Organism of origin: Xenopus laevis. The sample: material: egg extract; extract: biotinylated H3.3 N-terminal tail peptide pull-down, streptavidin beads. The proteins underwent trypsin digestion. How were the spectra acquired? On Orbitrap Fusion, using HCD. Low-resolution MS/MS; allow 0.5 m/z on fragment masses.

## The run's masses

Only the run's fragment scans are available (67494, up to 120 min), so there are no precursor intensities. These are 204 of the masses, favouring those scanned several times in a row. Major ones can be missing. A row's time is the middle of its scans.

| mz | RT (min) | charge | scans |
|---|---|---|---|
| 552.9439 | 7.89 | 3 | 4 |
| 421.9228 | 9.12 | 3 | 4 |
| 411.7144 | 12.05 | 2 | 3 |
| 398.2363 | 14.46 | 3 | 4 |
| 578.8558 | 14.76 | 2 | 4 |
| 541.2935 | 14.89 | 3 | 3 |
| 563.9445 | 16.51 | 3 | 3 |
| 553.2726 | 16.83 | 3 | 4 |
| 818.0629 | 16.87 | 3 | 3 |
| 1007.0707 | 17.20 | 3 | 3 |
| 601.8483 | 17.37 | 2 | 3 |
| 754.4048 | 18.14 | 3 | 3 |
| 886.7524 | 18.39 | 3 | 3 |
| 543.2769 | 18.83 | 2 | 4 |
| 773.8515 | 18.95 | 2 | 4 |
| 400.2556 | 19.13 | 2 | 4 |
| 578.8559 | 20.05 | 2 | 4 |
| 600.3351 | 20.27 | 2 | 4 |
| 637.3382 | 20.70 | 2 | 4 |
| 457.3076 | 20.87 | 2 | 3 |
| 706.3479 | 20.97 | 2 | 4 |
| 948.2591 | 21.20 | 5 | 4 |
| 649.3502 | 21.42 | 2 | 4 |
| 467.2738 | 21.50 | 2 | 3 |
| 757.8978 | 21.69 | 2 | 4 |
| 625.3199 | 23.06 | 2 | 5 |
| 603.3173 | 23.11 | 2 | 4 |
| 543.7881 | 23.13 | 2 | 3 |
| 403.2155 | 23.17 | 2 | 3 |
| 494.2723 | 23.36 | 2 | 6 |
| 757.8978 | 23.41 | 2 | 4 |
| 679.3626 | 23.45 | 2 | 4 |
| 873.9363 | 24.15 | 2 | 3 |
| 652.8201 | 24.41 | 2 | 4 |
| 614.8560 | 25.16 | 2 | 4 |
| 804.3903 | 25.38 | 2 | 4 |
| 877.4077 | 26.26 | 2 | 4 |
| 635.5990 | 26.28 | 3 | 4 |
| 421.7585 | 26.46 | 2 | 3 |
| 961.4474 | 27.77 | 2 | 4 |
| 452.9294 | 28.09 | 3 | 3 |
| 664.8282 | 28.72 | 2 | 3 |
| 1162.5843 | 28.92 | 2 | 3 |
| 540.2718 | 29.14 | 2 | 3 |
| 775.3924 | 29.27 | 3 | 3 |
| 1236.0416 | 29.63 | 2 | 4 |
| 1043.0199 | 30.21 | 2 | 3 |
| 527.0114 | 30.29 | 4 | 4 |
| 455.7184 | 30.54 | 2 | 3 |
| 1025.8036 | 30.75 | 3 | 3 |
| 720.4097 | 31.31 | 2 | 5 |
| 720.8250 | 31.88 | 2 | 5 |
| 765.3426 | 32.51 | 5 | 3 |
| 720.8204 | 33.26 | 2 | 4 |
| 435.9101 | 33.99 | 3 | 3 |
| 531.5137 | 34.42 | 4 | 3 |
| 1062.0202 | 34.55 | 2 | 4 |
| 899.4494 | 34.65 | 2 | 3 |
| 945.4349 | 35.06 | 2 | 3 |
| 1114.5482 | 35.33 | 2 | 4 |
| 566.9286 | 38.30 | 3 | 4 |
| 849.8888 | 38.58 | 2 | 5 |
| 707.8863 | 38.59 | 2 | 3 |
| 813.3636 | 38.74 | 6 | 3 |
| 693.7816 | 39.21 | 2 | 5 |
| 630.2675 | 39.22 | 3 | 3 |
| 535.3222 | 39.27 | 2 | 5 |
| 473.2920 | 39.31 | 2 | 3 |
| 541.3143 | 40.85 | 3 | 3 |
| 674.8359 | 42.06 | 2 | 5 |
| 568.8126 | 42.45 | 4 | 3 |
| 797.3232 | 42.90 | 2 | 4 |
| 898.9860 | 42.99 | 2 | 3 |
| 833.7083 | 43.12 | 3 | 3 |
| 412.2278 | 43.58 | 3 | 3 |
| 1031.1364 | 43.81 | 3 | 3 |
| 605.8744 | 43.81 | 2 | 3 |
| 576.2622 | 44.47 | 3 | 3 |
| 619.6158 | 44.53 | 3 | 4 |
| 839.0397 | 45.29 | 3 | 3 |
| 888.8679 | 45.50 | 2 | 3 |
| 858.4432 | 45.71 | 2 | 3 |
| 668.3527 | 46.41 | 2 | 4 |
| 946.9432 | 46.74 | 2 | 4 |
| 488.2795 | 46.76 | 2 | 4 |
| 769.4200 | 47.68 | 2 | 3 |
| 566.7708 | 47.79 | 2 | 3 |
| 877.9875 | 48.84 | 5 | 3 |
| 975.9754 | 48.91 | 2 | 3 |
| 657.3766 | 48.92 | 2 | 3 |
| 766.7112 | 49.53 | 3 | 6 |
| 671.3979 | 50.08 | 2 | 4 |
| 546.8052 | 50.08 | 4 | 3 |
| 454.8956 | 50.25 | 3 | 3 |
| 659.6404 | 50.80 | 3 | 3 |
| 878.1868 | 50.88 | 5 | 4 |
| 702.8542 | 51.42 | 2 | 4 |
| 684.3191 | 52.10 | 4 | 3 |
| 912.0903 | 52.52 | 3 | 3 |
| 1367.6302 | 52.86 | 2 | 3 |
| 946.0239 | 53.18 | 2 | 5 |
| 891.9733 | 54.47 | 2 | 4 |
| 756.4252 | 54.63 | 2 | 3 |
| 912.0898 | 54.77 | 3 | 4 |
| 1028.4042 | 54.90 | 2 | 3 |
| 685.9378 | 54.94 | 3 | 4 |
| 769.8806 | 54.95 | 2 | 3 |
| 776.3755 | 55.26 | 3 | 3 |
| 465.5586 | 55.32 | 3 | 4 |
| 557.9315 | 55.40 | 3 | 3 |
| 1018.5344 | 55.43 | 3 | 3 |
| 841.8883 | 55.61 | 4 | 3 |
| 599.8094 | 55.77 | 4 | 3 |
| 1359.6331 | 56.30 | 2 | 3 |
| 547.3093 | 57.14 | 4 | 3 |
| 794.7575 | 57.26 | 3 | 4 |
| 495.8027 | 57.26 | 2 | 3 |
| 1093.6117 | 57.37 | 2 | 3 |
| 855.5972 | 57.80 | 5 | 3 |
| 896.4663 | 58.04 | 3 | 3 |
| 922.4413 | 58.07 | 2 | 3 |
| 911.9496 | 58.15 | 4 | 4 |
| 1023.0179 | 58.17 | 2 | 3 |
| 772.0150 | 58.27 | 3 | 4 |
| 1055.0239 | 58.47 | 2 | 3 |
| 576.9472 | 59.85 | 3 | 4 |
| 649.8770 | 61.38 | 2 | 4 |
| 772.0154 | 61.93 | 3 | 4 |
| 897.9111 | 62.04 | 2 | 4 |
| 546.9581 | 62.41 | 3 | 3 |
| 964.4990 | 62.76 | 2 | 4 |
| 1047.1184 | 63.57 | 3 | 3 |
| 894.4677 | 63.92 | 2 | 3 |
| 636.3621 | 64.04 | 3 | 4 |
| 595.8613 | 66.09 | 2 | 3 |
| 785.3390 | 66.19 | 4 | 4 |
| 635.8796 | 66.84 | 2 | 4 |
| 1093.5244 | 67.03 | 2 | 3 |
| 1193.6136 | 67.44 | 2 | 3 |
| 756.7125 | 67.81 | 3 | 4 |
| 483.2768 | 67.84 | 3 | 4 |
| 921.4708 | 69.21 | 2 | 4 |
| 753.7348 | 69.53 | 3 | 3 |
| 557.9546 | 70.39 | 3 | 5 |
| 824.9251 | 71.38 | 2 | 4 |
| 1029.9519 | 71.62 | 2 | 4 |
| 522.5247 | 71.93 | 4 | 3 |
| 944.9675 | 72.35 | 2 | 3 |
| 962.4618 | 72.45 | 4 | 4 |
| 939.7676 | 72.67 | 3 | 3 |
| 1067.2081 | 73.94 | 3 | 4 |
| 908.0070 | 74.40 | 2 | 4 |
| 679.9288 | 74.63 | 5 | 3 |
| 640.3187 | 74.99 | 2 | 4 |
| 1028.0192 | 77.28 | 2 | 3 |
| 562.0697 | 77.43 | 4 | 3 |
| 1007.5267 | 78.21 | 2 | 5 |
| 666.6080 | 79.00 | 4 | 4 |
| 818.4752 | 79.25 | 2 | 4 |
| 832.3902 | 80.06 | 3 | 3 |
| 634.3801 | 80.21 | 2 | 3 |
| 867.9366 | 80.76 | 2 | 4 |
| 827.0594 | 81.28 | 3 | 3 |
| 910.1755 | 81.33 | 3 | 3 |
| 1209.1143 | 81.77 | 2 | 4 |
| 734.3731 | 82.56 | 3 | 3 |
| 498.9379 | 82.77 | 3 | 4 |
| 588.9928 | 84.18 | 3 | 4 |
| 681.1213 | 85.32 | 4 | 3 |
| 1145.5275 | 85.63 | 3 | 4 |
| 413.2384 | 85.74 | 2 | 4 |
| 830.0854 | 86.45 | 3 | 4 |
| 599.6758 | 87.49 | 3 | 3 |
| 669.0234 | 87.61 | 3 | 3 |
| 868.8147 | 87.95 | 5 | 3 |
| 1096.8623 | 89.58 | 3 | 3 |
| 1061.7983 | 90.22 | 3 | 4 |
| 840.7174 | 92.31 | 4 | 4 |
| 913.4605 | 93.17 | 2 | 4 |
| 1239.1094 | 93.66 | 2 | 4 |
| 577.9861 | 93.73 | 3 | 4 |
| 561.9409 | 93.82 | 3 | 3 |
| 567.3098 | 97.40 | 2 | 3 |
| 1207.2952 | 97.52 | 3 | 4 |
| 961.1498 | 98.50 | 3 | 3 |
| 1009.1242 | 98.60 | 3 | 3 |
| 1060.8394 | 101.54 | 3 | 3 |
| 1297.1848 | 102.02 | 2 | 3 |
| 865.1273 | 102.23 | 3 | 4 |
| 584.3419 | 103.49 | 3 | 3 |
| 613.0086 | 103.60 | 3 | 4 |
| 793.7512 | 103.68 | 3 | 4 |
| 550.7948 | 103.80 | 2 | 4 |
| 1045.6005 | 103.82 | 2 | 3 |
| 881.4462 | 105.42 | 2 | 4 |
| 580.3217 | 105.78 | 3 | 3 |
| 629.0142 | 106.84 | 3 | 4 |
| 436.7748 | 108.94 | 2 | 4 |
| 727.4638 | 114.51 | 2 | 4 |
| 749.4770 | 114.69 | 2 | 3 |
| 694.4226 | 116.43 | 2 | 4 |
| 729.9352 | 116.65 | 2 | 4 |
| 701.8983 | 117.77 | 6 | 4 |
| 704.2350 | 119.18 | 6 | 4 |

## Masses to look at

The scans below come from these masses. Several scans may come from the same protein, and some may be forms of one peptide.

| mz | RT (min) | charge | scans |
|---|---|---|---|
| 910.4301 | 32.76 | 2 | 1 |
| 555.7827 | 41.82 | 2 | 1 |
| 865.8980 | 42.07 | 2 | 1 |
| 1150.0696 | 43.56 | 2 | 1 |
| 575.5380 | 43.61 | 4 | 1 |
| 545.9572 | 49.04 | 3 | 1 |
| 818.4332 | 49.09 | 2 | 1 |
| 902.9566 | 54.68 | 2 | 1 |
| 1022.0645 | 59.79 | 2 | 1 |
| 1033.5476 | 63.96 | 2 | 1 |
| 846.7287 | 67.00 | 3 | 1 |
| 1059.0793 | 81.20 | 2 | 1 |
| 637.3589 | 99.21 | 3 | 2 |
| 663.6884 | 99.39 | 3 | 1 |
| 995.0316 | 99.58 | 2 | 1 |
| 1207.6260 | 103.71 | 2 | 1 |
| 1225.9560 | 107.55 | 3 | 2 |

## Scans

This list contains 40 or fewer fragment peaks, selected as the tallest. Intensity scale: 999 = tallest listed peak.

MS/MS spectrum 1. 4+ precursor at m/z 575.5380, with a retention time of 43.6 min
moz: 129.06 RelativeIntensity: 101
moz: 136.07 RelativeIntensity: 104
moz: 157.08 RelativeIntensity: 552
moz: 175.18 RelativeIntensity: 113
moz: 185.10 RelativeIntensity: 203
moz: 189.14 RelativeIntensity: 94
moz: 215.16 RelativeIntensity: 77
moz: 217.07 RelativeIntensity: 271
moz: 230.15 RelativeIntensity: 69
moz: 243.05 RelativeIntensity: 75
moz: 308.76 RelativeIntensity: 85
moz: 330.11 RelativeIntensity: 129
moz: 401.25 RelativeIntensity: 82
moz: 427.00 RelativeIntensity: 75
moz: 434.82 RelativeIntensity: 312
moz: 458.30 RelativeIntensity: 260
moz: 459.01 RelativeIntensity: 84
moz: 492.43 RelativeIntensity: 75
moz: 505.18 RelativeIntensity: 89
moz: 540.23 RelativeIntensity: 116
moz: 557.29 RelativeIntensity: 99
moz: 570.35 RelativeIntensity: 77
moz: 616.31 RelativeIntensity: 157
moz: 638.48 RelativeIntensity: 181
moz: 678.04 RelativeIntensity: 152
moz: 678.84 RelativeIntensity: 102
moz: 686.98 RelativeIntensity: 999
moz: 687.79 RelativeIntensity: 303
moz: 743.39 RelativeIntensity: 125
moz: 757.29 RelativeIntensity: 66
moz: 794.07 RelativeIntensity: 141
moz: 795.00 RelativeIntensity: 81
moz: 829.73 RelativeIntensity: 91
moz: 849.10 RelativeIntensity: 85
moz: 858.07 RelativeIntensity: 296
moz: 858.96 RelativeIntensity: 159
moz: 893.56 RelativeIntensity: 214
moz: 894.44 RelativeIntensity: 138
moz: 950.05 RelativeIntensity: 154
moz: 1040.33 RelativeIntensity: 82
Potential peptides:
1) AISELAGATLPYEDHDGVRER | very strong, 99%
Fragment ions: 136.07 [Y immonium]; 157.08 [a2 or y1-H2O]; 175.18 [y1]; 185.10 [b2]; 308.76 [y5²⁺]; 401.25 [b4]; 434.82 [y7²⁺]; 458.30 [y11³⁺]; 492.43 [y8²⁺]; 616.31 [y5]; 638.48 [y10²⁺]; 686.98 [y11²⁺]; 743.39 [y12²⁺ or y20³⁺]; 794.07 [y13²⁺]; 829.73 [y14²⁺]; 849.10 [y15-H2O²⁺]; 858.07 [y15²⁺]; 893.56 [y16²⁺]; 950.05 [y17²⁺]

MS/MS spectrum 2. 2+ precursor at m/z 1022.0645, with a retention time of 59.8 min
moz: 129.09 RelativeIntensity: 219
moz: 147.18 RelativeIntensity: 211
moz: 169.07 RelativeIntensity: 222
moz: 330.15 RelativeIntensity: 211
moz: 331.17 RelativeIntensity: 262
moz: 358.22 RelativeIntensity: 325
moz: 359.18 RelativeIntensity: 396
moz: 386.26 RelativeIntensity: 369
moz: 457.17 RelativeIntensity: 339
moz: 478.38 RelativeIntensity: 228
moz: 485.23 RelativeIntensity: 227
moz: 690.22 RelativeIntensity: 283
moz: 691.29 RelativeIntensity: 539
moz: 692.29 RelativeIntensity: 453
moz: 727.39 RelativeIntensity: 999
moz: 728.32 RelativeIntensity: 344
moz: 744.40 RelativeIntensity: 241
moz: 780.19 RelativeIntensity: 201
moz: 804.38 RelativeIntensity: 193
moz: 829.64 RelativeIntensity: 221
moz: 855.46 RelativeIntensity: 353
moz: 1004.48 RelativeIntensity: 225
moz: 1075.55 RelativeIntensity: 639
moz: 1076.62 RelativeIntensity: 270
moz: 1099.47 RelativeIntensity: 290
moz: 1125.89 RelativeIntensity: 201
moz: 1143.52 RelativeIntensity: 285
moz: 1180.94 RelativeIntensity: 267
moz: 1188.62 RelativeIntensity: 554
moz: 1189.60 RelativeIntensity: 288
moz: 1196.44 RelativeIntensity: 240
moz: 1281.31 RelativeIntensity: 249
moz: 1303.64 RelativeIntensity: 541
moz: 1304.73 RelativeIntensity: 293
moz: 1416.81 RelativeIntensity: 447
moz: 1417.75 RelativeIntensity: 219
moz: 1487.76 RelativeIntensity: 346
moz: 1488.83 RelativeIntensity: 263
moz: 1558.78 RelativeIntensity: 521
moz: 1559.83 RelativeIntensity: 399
Potential peptides:
1) VASQVAALDLGYKPGVDAIR | very strong, 99%
Fragment ions: 358.22 [a4]; 359.18 [y3]; 386.26 [b4]; 457.17 [y4-NH3 or a5]; 485.23 [b5]; 727.39 [y7]; 728.32 [y7 M+1]; 744.40 [y14²⁺]; 780.19 [y15²⁺]; 829.64 [y16²⁺]; 855.46 [y8 or b9]; 1075.55 [y10]; 1076.62 [y10 M+1]; 1188.62 [y11]; 1189.60 [y11 M+1]; 1303.64 [y12]; 1304.73 [y12 M+1]; 1416.81 [y13]; 1417.75 [y13 M+1]; 1487.76 [y14]; 1488.83 [y14 M+1]; 1558.78 [y15]; 1559.83 [y15 M+1]

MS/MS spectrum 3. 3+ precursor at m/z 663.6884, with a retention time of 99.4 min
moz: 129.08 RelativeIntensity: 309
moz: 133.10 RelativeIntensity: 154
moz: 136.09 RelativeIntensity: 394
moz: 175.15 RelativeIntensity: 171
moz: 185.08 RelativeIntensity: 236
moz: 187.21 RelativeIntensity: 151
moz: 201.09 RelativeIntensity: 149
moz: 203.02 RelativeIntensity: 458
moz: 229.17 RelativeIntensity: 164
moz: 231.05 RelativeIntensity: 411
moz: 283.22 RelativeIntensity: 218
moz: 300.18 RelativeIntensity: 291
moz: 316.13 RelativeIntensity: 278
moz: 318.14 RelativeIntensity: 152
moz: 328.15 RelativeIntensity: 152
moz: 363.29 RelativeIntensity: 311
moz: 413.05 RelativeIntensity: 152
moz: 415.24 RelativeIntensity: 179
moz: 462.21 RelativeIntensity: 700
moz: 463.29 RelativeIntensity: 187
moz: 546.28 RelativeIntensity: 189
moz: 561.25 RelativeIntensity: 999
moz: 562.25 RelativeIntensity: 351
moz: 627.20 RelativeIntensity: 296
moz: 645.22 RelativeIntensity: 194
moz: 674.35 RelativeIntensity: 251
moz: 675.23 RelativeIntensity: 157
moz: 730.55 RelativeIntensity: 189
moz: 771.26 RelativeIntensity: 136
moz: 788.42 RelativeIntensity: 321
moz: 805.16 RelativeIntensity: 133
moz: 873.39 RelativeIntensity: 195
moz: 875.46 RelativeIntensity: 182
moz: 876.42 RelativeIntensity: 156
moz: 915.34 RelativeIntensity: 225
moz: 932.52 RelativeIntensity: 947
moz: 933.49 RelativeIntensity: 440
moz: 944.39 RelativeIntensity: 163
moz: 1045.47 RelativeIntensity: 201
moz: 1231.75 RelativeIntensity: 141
Potential peptides:
1) TESIDVLDALGSNIVVSTR | very strong, 99%
Fragment ions: 175.15 [y1]; 203.02 [a2]; 231.05 [b2]; 300.18 [b3-H2O]; 318.14 [b3]; 363.29 [y3]; 462.21 [y4]; 463.29 [y4 M+1]; 546.28 [b5]; 561.25 [y5]; 562.25 [y5 M+1]; 627.20 [b6-H2O]; 645.22 [b6]; 674.35 [y6]; 788.42 [y7]; 805.16 [b16-H2O²⁺]; 873.39 [b8]; 875.46 [y8]; 932.52 [y9]; 933.49 [y9 M+1]; 944.39 [b9]; 1045.47 [y10]; 1231.75 [y12]

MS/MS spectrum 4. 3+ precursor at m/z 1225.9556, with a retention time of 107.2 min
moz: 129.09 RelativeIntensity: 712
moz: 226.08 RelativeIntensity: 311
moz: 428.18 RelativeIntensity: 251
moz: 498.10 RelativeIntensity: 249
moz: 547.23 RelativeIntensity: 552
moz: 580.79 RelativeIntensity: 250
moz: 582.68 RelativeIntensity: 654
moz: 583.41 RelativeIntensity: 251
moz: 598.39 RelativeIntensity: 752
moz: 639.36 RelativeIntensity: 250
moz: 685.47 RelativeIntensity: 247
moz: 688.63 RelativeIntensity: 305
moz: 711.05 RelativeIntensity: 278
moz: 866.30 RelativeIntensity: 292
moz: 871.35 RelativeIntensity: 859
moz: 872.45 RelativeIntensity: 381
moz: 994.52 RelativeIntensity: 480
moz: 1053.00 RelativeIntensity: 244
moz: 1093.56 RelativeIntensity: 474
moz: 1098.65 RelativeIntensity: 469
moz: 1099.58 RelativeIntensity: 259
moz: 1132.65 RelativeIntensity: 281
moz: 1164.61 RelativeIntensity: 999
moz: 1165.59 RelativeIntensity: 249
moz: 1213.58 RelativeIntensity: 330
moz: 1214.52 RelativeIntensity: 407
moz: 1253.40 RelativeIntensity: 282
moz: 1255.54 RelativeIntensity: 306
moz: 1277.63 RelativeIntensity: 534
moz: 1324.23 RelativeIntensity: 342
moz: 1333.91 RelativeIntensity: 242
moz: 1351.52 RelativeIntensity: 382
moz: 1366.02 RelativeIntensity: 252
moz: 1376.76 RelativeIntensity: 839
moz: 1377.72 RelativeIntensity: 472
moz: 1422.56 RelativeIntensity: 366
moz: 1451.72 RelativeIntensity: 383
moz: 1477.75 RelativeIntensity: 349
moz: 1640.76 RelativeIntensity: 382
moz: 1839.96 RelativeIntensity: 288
Potential peptides:
1) SWLHNDLQVALVGSSVDLTYTYDNLGESPQILK | strong, 90%
Fragment ions: 129.09 [y1-H2O]; 498.10 [b8²⁺]; 547.23 [b9²⁺]; 582.68 [b10²⁺]; 598.39 [y5]; 639.36 [b11²⁺]; 685.47 [y6]; 866.30 [b7]; 871.35 [y8]; 872.45 [y8 M+1]; 994.52 [b8]; 1093.56 [b9]; 1098.65 [y10]; 1099.58 [y10 M+1]; 1164.61 [b10]; 1165.59 [b10 M+1]; 1213.58 [y11]; 1277.63 [b11]; 1376.76 [b12 or y12]; 1477.75 [y13]; 1640.76 [y14]

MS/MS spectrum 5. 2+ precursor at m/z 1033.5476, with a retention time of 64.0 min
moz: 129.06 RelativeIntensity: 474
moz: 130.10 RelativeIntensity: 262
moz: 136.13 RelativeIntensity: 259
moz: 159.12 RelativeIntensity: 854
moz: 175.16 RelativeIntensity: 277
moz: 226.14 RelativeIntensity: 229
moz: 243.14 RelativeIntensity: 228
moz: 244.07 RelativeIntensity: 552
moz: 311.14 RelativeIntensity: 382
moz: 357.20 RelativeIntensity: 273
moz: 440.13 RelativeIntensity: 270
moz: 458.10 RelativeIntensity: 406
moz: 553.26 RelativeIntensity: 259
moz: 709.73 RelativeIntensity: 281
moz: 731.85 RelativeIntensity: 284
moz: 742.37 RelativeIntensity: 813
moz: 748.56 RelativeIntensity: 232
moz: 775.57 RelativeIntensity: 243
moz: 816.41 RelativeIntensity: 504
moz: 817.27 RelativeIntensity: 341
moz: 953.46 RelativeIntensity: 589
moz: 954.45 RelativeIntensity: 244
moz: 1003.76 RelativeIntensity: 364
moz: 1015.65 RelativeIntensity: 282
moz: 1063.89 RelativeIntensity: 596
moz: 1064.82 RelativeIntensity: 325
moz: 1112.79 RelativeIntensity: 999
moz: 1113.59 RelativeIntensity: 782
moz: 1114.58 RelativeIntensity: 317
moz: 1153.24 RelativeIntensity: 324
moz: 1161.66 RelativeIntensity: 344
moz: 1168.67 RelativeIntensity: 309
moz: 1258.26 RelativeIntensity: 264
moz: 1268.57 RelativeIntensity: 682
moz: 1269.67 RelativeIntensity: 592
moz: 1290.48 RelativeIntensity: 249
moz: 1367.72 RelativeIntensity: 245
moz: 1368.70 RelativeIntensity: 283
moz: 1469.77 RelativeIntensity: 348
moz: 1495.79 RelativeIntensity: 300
Potential peptides:
1) NELTLQVTTLHAALEQER | very strong, 99%
Fragment ions: 175.16 [y1]; 226.14 [b2-H2O]; 244.07 [b2]; 357.20 [b3]; 440.13 [b4-H2O]; 458.10 [b4]; 553.26 [b5-H2O]; 748.56 [y13²⁺]; 816.41 [y7]; 817.27 [y7 M+1]; 953.46 [y8]; 954.45 [y8 M+1]; 1268.57 [y11]; 1269.67 [y11 M+1]; 1367.72 [y12]; 1495.79 [y13]

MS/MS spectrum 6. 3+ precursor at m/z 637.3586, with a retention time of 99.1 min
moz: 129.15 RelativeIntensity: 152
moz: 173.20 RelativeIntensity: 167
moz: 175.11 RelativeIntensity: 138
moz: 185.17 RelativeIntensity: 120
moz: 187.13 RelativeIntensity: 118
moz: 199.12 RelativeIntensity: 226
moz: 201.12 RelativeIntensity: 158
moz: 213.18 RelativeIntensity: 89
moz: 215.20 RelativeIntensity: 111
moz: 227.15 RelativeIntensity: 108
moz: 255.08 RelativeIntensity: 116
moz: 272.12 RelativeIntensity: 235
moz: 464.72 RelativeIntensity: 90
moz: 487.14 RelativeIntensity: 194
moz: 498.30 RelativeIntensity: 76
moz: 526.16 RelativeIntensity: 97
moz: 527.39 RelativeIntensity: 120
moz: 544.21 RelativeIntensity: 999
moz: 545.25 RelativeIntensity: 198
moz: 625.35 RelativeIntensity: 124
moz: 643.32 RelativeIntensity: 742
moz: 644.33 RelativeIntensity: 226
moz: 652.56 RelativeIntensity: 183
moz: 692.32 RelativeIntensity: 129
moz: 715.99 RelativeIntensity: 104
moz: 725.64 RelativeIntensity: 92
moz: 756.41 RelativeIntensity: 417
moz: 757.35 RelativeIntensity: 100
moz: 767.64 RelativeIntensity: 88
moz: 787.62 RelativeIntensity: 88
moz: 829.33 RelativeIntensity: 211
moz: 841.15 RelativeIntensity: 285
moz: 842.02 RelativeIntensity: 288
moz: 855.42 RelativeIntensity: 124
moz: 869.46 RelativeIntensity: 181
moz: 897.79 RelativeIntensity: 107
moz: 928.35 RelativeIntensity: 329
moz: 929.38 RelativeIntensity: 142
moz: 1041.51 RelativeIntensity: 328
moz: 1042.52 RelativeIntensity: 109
Potential peptides:
1) ITGIEEADVLLLVGTNPR | very strong, 99%
Fragment ions: 175.11 [y1]; 187.13 [a2]; 215.20 [b2]; 255.08 [y2-NH3 or b3-NH3]; 272.12 [y2 or b3]; 464.72 [b9²⁺]; 487.14 [y4]; 526.16 [y5-H2O]; 544.21 [y5]; 545.25 [y5 M+1]; 643.32 [y6 or b6]; 756.41 [y7]; 757.35 [y7 M+1]; 829.33 [b8]; 869.46 [y8]; 928.35 [b9]; 929.38 [b9 M+1]; 1041.51 [b10]; 1042.52 [b10 M+1]

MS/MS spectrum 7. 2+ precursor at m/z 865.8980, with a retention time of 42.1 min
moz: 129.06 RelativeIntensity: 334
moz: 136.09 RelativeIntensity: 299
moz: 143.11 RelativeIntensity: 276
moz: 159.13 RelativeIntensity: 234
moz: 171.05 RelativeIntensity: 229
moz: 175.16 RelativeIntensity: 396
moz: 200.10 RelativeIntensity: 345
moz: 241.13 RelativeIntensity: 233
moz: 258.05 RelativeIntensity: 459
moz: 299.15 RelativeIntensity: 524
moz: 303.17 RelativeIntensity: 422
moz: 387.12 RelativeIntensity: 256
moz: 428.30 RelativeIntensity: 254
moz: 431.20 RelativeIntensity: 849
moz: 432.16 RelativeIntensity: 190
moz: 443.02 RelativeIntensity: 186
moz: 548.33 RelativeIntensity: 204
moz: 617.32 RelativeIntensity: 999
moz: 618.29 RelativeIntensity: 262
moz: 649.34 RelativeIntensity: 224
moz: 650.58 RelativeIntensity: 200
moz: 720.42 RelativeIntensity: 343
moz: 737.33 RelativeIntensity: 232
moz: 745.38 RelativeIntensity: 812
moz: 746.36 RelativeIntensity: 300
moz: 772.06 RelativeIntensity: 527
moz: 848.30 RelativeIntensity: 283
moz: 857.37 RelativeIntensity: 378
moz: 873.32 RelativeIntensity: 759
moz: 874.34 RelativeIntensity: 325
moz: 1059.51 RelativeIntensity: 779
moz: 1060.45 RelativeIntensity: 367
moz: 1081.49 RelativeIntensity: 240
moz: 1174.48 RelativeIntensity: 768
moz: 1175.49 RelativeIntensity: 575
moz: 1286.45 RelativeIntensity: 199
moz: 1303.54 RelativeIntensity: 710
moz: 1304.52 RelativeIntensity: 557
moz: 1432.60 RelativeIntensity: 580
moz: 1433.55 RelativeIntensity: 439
Potential peptides:
1) VAQEEDWQQWQQR | very strong, 99%
Fragment ions: 143.11 [a2]; 159.13 [W immonium]; 171.05 [b2]; 175.16 [y1]; 299.15 [b3]; 303.17 [y2]; 428.30 [b4]; 431.20 [y3]; 432.16 [y3 M+1]; 617.32 [y4]; 618.29 [y4 M+1]; 745.38 [y5]; 746.36 [y5 M+1]; 873.32 [y6]; 874.34 [y6 M+1]; 1059.51 [y7]; 1060.45 [y7 M+1]; 1174.48 [y8]; 1175.49 [y8 M+1]; 1286.45 [y9-NH3]; 1303.54 [y9]; 1304.52 [y9 M+1]; 1432.60 [y10]; 1433.55 [y10 M+1]

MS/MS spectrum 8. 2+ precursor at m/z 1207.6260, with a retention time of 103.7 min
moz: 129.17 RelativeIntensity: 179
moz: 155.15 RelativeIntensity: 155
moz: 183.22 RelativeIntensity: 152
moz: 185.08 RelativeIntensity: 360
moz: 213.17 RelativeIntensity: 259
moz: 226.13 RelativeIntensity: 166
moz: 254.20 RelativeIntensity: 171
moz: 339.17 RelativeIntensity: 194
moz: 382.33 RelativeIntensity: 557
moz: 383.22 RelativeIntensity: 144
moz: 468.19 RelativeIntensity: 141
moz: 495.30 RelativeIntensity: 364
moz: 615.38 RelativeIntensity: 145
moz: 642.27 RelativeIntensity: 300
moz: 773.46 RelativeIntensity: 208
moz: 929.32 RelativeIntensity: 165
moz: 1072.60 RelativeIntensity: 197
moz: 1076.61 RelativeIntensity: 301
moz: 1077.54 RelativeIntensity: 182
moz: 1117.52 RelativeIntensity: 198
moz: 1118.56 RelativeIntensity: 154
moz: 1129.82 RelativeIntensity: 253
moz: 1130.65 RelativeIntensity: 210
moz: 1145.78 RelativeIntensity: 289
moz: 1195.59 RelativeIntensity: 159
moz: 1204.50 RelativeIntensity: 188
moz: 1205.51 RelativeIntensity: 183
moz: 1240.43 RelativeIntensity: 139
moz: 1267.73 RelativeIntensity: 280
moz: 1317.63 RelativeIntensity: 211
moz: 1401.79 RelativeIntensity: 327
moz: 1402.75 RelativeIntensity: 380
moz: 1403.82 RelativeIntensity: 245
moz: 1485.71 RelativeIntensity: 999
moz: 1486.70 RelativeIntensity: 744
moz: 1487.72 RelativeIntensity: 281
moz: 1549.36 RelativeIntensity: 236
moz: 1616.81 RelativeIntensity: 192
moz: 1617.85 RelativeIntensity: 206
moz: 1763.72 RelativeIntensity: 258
Potential peptides:
1) GVPGVQIFMPALSPTMEEGNIVK | strong, 90%
Fragment ions: 129.17 [a2 or y1-H2O]; 226.13 [a3]; 254.20 [b3]; 642.27 [y6-NH3]; 929.32 [b9]; 1117.52 [y10]; 1118.56 [y10 M+1]; 1129.82 [y21²⁺]; 1204.50 [y11]; 1317.63 [y12]; 1485.71 [y14]; 1486.70 [y14 M+1]; 1616.81 [y15]; 1617.85 [y15 M+1]; 1763.72 [y16]

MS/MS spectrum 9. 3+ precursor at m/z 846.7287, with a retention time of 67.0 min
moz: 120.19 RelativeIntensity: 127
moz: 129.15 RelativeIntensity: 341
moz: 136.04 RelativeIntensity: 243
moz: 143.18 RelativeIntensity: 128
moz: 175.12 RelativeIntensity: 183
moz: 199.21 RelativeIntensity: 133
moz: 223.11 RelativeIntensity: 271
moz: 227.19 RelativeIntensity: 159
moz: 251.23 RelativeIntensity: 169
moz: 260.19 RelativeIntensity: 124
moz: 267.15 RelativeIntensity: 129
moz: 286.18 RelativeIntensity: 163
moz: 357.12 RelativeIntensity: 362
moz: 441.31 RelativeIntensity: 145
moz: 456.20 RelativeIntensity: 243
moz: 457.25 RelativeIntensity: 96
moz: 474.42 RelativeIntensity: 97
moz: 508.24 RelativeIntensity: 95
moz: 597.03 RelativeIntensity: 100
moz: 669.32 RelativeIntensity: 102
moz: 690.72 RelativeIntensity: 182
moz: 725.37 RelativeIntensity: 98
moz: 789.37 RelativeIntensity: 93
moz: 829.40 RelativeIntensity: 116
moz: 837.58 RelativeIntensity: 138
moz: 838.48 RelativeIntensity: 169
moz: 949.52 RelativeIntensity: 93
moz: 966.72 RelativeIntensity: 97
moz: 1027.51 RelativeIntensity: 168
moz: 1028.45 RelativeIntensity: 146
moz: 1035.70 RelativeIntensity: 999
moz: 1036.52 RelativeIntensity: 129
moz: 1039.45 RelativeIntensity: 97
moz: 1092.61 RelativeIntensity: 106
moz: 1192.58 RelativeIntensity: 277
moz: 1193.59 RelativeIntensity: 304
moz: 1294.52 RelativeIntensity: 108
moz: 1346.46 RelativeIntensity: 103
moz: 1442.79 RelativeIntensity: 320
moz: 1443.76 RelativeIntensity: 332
Potential peptides:
1) EHSTDVTEQFATPEYSMEPVLK | strong, 90%
Fragment ions: 120.19 [F immonium]; 129.15 [y1-H2O]; 136.04 [Y immonium]; 260.19 [y2]; 267.15 [b2]; 456.20 [y4]; 457.25 [y4 M+1]; 597.03 [y10²⁺]; 669.32 [b6]; 949.52 [y8-NH3]; 966.72 [y8]; 1027.51 [b9]; 1192.58 [y10]; 1346.46 [b12]; 1443.76 [b13]

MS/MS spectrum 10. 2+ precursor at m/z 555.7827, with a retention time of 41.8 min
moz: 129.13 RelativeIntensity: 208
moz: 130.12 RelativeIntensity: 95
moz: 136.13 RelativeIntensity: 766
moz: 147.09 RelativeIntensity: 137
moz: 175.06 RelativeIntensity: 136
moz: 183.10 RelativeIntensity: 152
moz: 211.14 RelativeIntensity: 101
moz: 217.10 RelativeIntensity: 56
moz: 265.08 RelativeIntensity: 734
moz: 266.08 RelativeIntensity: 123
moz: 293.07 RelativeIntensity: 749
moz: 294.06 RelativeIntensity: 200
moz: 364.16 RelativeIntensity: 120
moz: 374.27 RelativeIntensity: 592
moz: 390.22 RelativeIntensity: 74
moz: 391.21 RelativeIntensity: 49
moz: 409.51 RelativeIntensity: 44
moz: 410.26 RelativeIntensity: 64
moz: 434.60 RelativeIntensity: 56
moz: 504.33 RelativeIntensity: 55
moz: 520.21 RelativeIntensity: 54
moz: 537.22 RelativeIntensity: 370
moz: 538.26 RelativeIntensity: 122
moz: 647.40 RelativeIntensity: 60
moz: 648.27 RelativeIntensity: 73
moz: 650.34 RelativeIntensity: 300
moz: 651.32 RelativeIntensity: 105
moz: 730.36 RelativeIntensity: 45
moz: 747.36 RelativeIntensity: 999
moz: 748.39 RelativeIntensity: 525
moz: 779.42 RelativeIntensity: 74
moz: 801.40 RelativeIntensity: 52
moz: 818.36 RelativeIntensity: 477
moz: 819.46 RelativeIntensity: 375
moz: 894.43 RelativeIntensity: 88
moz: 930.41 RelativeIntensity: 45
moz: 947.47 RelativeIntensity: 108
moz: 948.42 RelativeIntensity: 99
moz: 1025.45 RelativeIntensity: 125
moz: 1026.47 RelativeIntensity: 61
Potential peptides:
1) YEAPLFNTR | very strong, 99%
Fragment ions: 175.06 [y1]; 265.08 [a2]; 293.07 [b2]; 364.16 [b3]; 374.27 [y6²⁺]; 390.22 [y3]; 520.21 [y4-NH3]; 537.22 [y4]; 538.26 [y4 M+1]; 650.34 [y5]; 651.32 [y5 M+1]; 730.36 [y6-NH3]; 747.36 [y6]; 748.39 [y6 M+1]; 801.40 [y7-NH3]; 818.36 [y7]; 930.41 [y8-NH3]; 947.47 [y8]

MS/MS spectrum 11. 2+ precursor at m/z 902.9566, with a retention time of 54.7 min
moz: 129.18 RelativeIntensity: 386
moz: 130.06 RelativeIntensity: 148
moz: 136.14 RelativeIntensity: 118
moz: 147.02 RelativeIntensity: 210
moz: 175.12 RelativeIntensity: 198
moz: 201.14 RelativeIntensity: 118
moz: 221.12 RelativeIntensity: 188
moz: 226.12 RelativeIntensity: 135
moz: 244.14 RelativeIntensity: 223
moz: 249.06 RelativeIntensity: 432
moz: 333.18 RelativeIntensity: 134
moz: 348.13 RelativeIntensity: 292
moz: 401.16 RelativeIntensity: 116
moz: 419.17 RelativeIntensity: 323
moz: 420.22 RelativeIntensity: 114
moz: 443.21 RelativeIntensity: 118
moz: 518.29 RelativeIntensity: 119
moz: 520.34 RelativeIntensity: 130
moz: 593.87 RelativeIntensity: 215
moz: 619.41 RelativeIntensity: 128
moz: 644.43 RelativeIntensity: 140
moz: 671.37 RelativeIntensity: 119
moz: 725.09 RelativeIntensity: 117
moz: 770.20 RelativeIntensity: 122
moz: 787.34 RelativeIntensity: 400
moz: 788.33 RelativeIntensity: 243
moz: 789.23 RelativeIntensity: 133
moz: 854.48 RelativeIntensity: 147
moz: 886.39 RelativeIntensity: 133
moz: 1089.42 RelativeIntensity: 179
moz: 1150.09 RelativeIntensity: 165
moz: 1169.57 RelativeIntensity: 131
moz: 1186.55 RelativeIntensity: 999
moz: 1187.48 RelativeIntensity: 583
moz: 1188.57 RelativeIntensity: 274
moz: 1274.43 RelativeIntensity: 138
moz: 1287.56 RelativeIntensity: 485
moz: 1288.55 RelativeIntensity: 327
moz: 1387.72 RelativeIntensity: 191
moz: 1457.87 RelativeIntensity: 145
Potential peptides:
1) TFVAVTPPGMAREDWK | very strong, 99%
Fragment ions: 129.18 [y1-H2O]; 147.02 [y1]; 221.12 [a2]; 249.06 [b2]; 333.18 [y2]; 348.13 [b3]; 401.16 [b4-H2O]; 419.17 [b4]; 420.22 [b4 M+1]; 518.29 [b5]; 593.87 [y10²⁺]; 619.41 [b6]; 644.43 [y11²⁺]; 787.34 [y6-NH3]; 788.33 [y6-NH3 M+1]; 1089.42 [y9]; 1169.57 [y10-NH3]; 1186.55 [y10]; 1187.48 [y10 M+1]; 1287.56 [y11]; 1288.55 [y11 M+1]

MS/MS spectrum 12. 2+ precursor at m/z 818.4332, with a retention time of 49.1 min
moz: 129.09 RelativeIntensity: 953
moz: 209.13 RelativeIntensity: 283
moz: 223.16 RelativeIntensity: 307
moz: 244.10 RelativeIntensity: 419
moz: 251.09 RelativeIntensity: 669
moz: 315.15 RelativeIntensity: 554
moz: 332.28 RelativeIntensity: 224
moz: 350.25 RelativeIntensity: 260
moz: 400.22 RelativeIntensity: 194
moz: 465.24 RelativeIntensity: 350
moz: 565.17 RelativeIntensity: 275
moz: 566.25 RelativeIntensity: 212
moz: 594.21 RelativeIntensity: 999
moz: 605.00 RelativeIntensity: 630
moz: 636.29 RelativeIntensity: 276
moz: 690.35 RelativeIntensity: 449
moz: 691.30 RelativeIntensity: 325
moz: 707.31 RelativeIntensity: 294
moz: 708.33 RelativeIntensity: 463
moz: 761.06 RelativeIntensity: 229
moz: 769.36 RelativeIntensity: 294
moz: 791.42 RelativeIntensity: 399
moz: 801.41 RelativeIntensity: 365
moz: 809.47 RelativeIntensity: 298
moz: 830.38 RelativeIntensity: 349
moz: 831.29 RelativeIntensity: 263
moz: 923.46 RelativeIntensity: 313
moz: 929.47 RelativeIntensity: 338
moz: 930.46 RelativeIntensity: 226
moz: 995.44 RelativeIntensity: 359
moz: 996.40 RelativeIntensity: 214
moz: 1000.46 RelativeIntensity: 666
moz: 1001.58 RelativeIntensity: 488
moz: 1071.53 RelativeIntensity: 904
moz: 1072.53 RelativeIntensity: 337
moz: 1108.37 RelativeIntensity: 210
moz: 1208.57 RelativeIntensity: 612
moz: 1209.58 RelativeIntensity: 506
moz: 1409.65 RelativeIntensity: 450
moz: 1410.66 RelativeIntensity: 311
Potential peptides:
1) DGAAIHAAVSAIAQNAR | very strong, 99%
Fragment ions: 244.10 [b3]; 315.15 [b4]; 400.22 [a5]; 465.24 [y9²⁺]; 565.17 [b6]; 605.00 [y12²⁺]; 636.29 [b7]; 707.31 [b8]; 761.06 [y16²⁺]; 809.47 [p-H2O²⁺]; 830.38 [y8]; 929.47 [y9]; 930.46 [y9 M+1]; 1000.46 [y10]; 1001.58 [y10 M+1]; 1071.53 [y11]; 1072.53 [y11 M+1]; 1208.57 [y12]; 1209.58 [y12 M+1]

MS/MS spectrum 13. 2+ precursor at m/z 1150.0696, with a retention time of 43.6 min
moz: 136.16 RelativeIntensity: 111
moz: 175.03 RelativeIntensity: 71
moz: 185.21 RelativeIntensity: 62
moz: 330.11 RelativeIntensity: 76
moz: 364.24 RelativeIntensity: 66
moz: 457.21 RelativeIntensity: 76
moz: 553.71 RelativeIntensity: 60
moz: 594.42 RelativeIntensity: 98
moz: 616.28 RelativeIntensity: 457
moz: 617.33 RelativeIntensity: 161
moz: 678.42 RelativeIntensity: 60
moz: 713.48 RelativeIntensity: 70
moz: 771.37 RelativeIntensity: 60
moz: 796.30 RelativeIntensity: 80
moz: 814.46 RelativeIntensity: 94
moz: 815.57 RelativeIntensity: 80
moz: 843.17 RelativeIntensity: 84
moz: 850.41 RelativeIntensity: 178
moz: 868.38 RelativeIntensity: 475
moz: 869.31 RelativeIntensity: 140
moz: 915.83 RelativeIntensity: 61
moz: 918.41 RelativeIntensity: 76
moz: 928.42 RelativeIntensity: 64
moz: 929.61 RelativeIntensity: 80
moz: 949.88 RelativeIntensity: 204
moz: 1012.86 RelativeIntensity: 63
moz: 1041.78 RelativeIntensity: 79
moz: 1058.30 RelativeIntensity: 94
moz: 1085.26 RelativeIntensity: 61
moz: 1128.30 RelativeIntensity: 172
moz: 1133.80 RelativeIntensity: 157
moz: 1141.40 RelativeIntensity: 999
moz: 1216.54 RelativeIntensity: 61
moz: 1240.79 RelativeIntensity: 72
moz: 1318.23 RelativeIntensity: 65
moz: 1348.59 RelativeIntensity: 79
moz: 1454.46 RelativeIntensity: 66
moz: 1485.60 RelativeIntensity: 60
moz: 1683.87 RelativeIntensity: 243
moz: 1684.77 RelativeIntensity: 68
The same neutral mass as scan 1, in a different charge state and at about the same time. The peaks in common include that scan's b2, y1, y5 and y17²⁺.
Potential peptides:
1) AISELAGATLPYEDHDGVRER | strong, 90%
Fragment ions: 136.16 [Y immonium]; 175.03 [y1]; 185.21 [b2]; 616.28 [y5]; 617.33 [y5 M+1]; 713.48 [b8]; 796.30 [b9-H2O]; 814.46 [b9]; 850.41 [y7-H2O]; 868.38 [y7]; 869.31 [y7 M+1]; 949.88 [y17²⁺]; 1058.30 [y19²⁺]; 1141.40 [p-H2O²⁺]; 1485.60 [y12]; 1683.87 [b16]; 1684.77 [b16 M+1]

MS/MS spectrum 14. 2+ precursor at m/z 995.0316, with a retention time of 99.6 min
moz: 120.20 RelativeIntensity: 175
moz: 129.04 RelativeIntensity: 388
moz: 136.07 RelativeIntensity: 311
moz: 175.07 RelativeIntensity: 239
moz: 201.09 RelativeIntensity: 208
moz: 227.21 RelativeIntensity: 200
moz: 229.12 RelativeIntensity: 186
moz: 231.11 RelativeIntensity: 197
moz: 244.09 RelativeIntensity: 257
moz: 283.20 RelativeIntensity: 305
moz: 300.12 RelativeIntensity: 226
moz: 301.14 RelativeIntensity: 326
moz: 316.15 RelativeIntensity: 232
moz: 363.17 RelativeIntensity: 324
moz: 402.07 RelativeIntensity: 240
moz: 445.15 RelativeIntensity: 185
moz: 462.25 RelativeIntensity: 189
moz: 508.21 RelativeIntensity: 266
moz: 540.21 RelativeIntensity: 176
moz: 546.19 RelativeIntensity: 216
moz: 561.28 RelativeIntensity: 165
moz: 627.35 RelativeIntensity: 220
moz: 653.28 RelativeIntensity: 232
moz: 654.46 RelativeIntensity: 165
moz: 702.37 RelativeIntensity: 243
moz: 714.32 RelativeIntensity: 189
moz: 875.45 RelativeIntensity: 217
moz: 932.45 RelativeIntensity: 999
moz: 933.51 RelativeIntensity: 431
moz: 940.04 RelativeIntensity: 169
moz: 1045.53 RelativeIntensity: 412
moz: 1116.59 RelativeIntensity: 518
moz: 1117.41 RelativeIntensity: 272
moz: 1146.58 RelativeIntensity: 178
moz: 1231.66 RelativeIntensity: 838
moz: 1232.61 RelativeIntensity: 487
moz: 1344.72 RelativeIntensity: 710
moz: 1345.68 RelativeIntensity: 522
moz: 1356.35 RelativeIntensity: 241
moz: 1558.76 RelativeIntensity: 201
The same neutral mass as scan 3, at another charge and at about the same time. The peaks in common include scan 3's y1, y3, y4, y5, y8, y9, y10 and y12.
Potential peptides:
1) TESIDVLDALGSNIVVSTR | very strong, 99%
Fragment ions: 175.07 [y1]; 231.11 [b2]; 300.12 [b3-H2O]; 363.17 [y3]; 445.15 [y4-NH3]; 462.25 [y4]; 546.19 [b5]; 561.28 [y5]; 627.35 [b6-H2O]; 875.45 [y8]; 932.45 [y9]; 933.51 [y9 M+1]; 1045.53 [y10]; 1116.59 [y11]; 1117.41 [y11 M+1]; 1231.66 [y12]; 1232.61 [y12 M+1]; 1344.72 [y13]; 1345.68 [y13 M+1]; 1558.76 [y15]

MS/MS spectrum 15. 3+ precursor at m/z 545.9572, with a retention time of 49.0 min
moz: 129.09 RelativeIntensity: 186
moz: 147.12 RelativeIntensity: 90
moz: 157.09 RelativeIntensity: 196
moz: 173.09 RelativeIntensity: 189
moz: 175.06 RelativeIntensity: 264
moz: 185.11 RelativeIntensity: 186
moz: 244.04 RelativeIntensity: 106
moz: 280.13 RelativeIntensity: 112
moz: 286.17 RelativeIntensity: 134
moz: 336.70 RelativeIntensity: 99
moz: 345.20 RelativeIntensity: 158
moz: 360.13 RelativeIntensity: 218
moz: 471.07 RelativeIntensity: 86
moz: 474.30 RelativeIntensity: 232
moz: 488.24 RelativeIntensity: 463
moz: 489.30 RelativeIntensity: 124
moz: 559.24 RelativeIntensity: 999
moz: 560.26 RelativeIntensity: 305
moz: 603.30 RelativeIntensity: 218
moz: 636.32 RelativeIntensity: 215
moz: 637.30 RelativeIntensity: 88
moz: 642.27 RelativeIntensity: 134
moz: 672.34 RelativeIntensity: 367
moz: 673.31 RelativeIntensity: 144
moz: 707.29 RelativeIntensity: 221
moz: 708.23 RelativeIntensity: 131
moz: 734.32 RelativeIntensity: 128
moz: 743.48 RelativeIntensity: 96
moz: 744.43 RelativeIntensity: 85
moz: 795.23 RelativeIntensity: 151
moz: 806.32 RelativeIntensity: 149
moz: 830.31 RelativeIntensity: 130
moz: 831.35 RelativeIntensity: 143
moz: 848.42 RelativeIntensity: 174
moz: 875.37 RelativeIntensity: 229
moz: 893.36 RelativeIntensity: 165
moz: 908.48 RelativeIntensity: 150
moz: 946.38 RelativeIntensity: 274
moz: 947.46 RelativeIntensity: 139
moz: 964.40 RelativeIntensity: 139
Same neutral mass as scan 12, at another charge and at about the same time. Shared peaks include that scan's b3, b7, b8 and y8.
Potential peptides:
1) DGAAIHAAVSAIAQNAR | very strong, 99%
Fragment ions: 157.09 [y1-H2O]; 173.09 [b2]; 175.06 [y1]; 244.04 [b3]; 280.13 [y5²⁺]; 336.70 [y6²⁺]; 345.20 [b8-H2O²⁺]; 360.13 [y3]; 488.24 [y4]; 489.30 [y4 M+1]; 559.24 [y5]; 560.26 [y5 M+1]; 636.32 [b7]; 637.30 [b7 M+1]; 672.34 [y6]; 673.31 [y6 M+1]; 707.29 [b8]; 708.23 [b8 M+1]; 743.48 [y7]; 806.32 [b9]; 830.31 [y8]; 875.37 [b10-H2O]; 893.36 [b10]; 946.38 [b11-H2O]; 947.46 [b11-H2O M+1]; 964.40 [b11]

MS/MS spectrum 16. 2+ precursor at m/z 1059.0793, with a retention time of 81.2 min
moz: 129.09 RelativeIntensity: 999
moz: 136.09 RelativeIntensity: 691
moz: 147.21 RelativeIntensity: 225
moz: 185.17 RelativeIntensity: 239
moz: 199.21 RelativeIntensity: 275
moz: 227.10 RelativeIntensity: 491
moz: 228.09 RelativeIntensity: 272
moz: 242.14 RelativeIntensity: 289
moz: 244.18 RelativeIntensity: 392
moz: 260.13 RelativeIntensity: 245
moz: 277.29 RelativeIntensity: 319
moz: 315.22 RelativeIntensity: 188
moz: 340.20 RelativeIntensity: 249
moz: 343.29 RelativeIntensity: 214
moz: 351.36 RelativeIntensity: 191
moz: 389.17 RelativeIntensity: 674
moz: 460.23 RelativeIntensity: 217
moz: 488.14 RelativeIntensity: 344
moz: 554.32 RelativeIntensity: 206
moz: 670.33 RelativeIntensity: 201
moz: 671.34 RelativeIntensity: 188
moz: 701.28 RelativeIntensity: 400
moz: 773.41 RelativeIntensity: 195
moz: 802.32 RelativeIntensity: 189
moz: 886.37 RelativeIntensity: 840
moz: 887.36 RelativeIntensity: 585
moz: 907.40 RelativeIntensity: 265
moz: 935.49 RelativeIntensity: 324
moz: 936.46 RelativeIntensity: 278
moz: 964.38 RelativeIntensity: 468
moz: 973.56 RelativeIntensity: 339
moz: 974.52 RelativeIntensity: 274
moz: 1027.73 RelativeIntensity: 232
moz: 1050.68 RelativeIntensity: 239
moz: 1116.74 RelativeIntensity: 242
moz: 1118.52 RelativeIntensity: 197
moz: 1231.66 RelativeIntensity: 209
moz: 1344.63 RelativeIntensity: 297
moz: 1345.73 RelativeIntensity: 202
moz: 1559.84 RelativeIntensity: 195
Against scan 14, this peptide measures about 128.10 Da heavier. The peaks in common include scan 14's y11, y12 and y13.
Potential peptides:
1) KTESIDVLDALGSNIVVSTR | weak, 60%
Fragment ions: 773.41 [b7]; 886.37 [b8]; 887.36 [b8 M+1]; 935.49 [y18-H2O²⁺]; 1116.74 [y11]; 1231.66 [y12]; 1344.63 [y13]; 1345.73 [y13 M+1]

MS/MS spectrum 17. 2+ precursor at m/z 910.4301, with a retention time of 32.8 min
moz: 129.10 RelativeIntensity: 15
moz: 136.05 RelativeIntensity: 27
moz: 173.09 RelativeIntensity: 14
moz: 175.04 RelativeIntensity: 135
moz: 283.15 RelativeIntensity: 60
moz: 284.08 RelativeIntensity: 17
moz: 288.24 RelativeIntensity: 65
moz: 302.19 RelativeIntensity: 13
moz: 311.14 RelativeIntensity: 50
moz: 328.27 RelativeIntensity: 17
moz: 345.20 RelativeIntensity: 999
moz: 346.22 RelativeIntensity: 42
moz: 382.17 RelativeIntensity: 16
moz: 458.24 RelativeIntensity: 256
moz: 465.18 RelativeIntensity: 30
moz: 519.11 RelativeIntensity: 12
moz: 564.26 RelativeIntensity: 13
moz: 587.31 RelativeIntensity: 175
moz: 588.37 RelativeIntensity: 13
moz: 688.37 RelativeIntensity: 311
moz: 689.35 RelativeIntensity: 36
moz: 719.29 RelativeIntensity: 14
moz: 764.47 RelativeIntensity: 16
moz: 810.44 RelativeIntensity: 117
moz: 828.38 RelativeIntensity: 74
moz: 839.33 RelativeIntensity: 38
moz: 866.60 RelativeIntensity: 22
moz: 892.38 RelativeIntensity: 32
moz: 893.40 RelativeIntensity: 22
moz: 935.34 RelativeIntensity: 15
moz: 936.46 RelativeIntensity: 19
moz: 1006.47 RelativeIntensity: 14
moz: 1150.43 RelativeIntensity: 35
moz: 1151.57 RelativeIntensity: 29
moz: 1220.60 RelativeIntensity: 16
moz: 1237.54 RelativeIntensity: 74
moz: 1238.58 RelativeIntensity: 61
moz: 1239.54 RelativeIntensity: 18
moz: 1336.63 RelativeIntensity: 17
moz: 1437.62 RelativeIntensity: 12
Potential peptides: unidentified

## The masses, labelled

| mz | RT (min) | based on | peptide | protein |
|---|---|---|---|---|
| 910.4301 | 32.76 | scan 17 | unassigned | - |
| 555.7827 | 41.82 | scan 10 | YEAPLFNTR | ndufs1.L |
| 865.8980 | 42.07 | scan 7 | VAQEEDWQQWQQR | gkap1-a |
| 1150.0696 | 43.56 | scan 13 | AISELAGATLPYEDHDGVRER | ndufs1.L |
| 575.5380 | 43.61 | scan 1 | AISELAGATLPYEDHDGVRER | ndufs1.L |
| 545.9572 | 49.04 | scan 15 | DGAAIHAAVSAIAQNAR | ndufs1.L |
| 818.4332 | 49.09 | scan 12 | DGAAIHAAVSAIAQNAR | ndufs1.L |
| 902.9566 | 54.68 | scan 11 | TFVAVTPPGMAREDWK | ndufs1.L |
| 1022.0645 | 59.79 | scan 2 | VASQVAALDLGYKPGVDAIR | ndufs1.L |
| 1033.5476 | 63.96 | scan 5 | NELTLQVTTLHAALEQER | gkap1-a (or a close relative) |
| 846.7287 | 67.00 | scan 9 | EHSTDVTEQFATPEYSMEPVLK | gkap1-a |
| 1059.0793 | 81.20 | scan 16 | KTESIDVLDALGSNIVVSTR (uncertain) | ndufs1.L, if the peptide is right |
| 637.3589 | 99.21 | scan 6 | ITGIEEADVLLLVGTNPR | ndufs1.L |
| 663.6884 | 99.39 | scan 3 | TESIDVLDALGSNIVVSTR | ndufs1.L |
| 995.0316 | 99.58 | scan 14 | TESIDVLDALGSNIVVSTR | ndufs1.L |
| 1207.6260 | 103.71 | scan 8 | GVPGVQIFMPALSPTMEEGNIVK | Dihydrolipoamide acetyltransferase component of pyruvate dehydrogenase complex (A0A974HL21) |
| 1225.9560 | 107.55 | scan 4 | SWLHNDLQVALVGSSVDLTYTYDNLGESPQILK | ndufs1.L |

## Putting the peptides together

- Scans 1, 2, 3, 4, 6, 10, 11, 12, 13, 14 and 15: 8 peptides of NADH-ubiquinone oxidoreductase 75 kDa subunit, mitochondrial (ndufs1.L, A0A8J0TIW2). These scans cover residues 254-272, 397-423, 427-459, 491-507, 525-544, 612-627 and 631-651 of its 733 residues. Scan 16 may belong here too.
- Scans 5, 7 and 9: 3 peptides of G kinase-anchoring protein 1-A (gkap1-a, Q6GNQ4). These scans cover residues 104-116, 225-246 and 315-332 of its 361 residues. 1 of the peptides could also come from a close relative.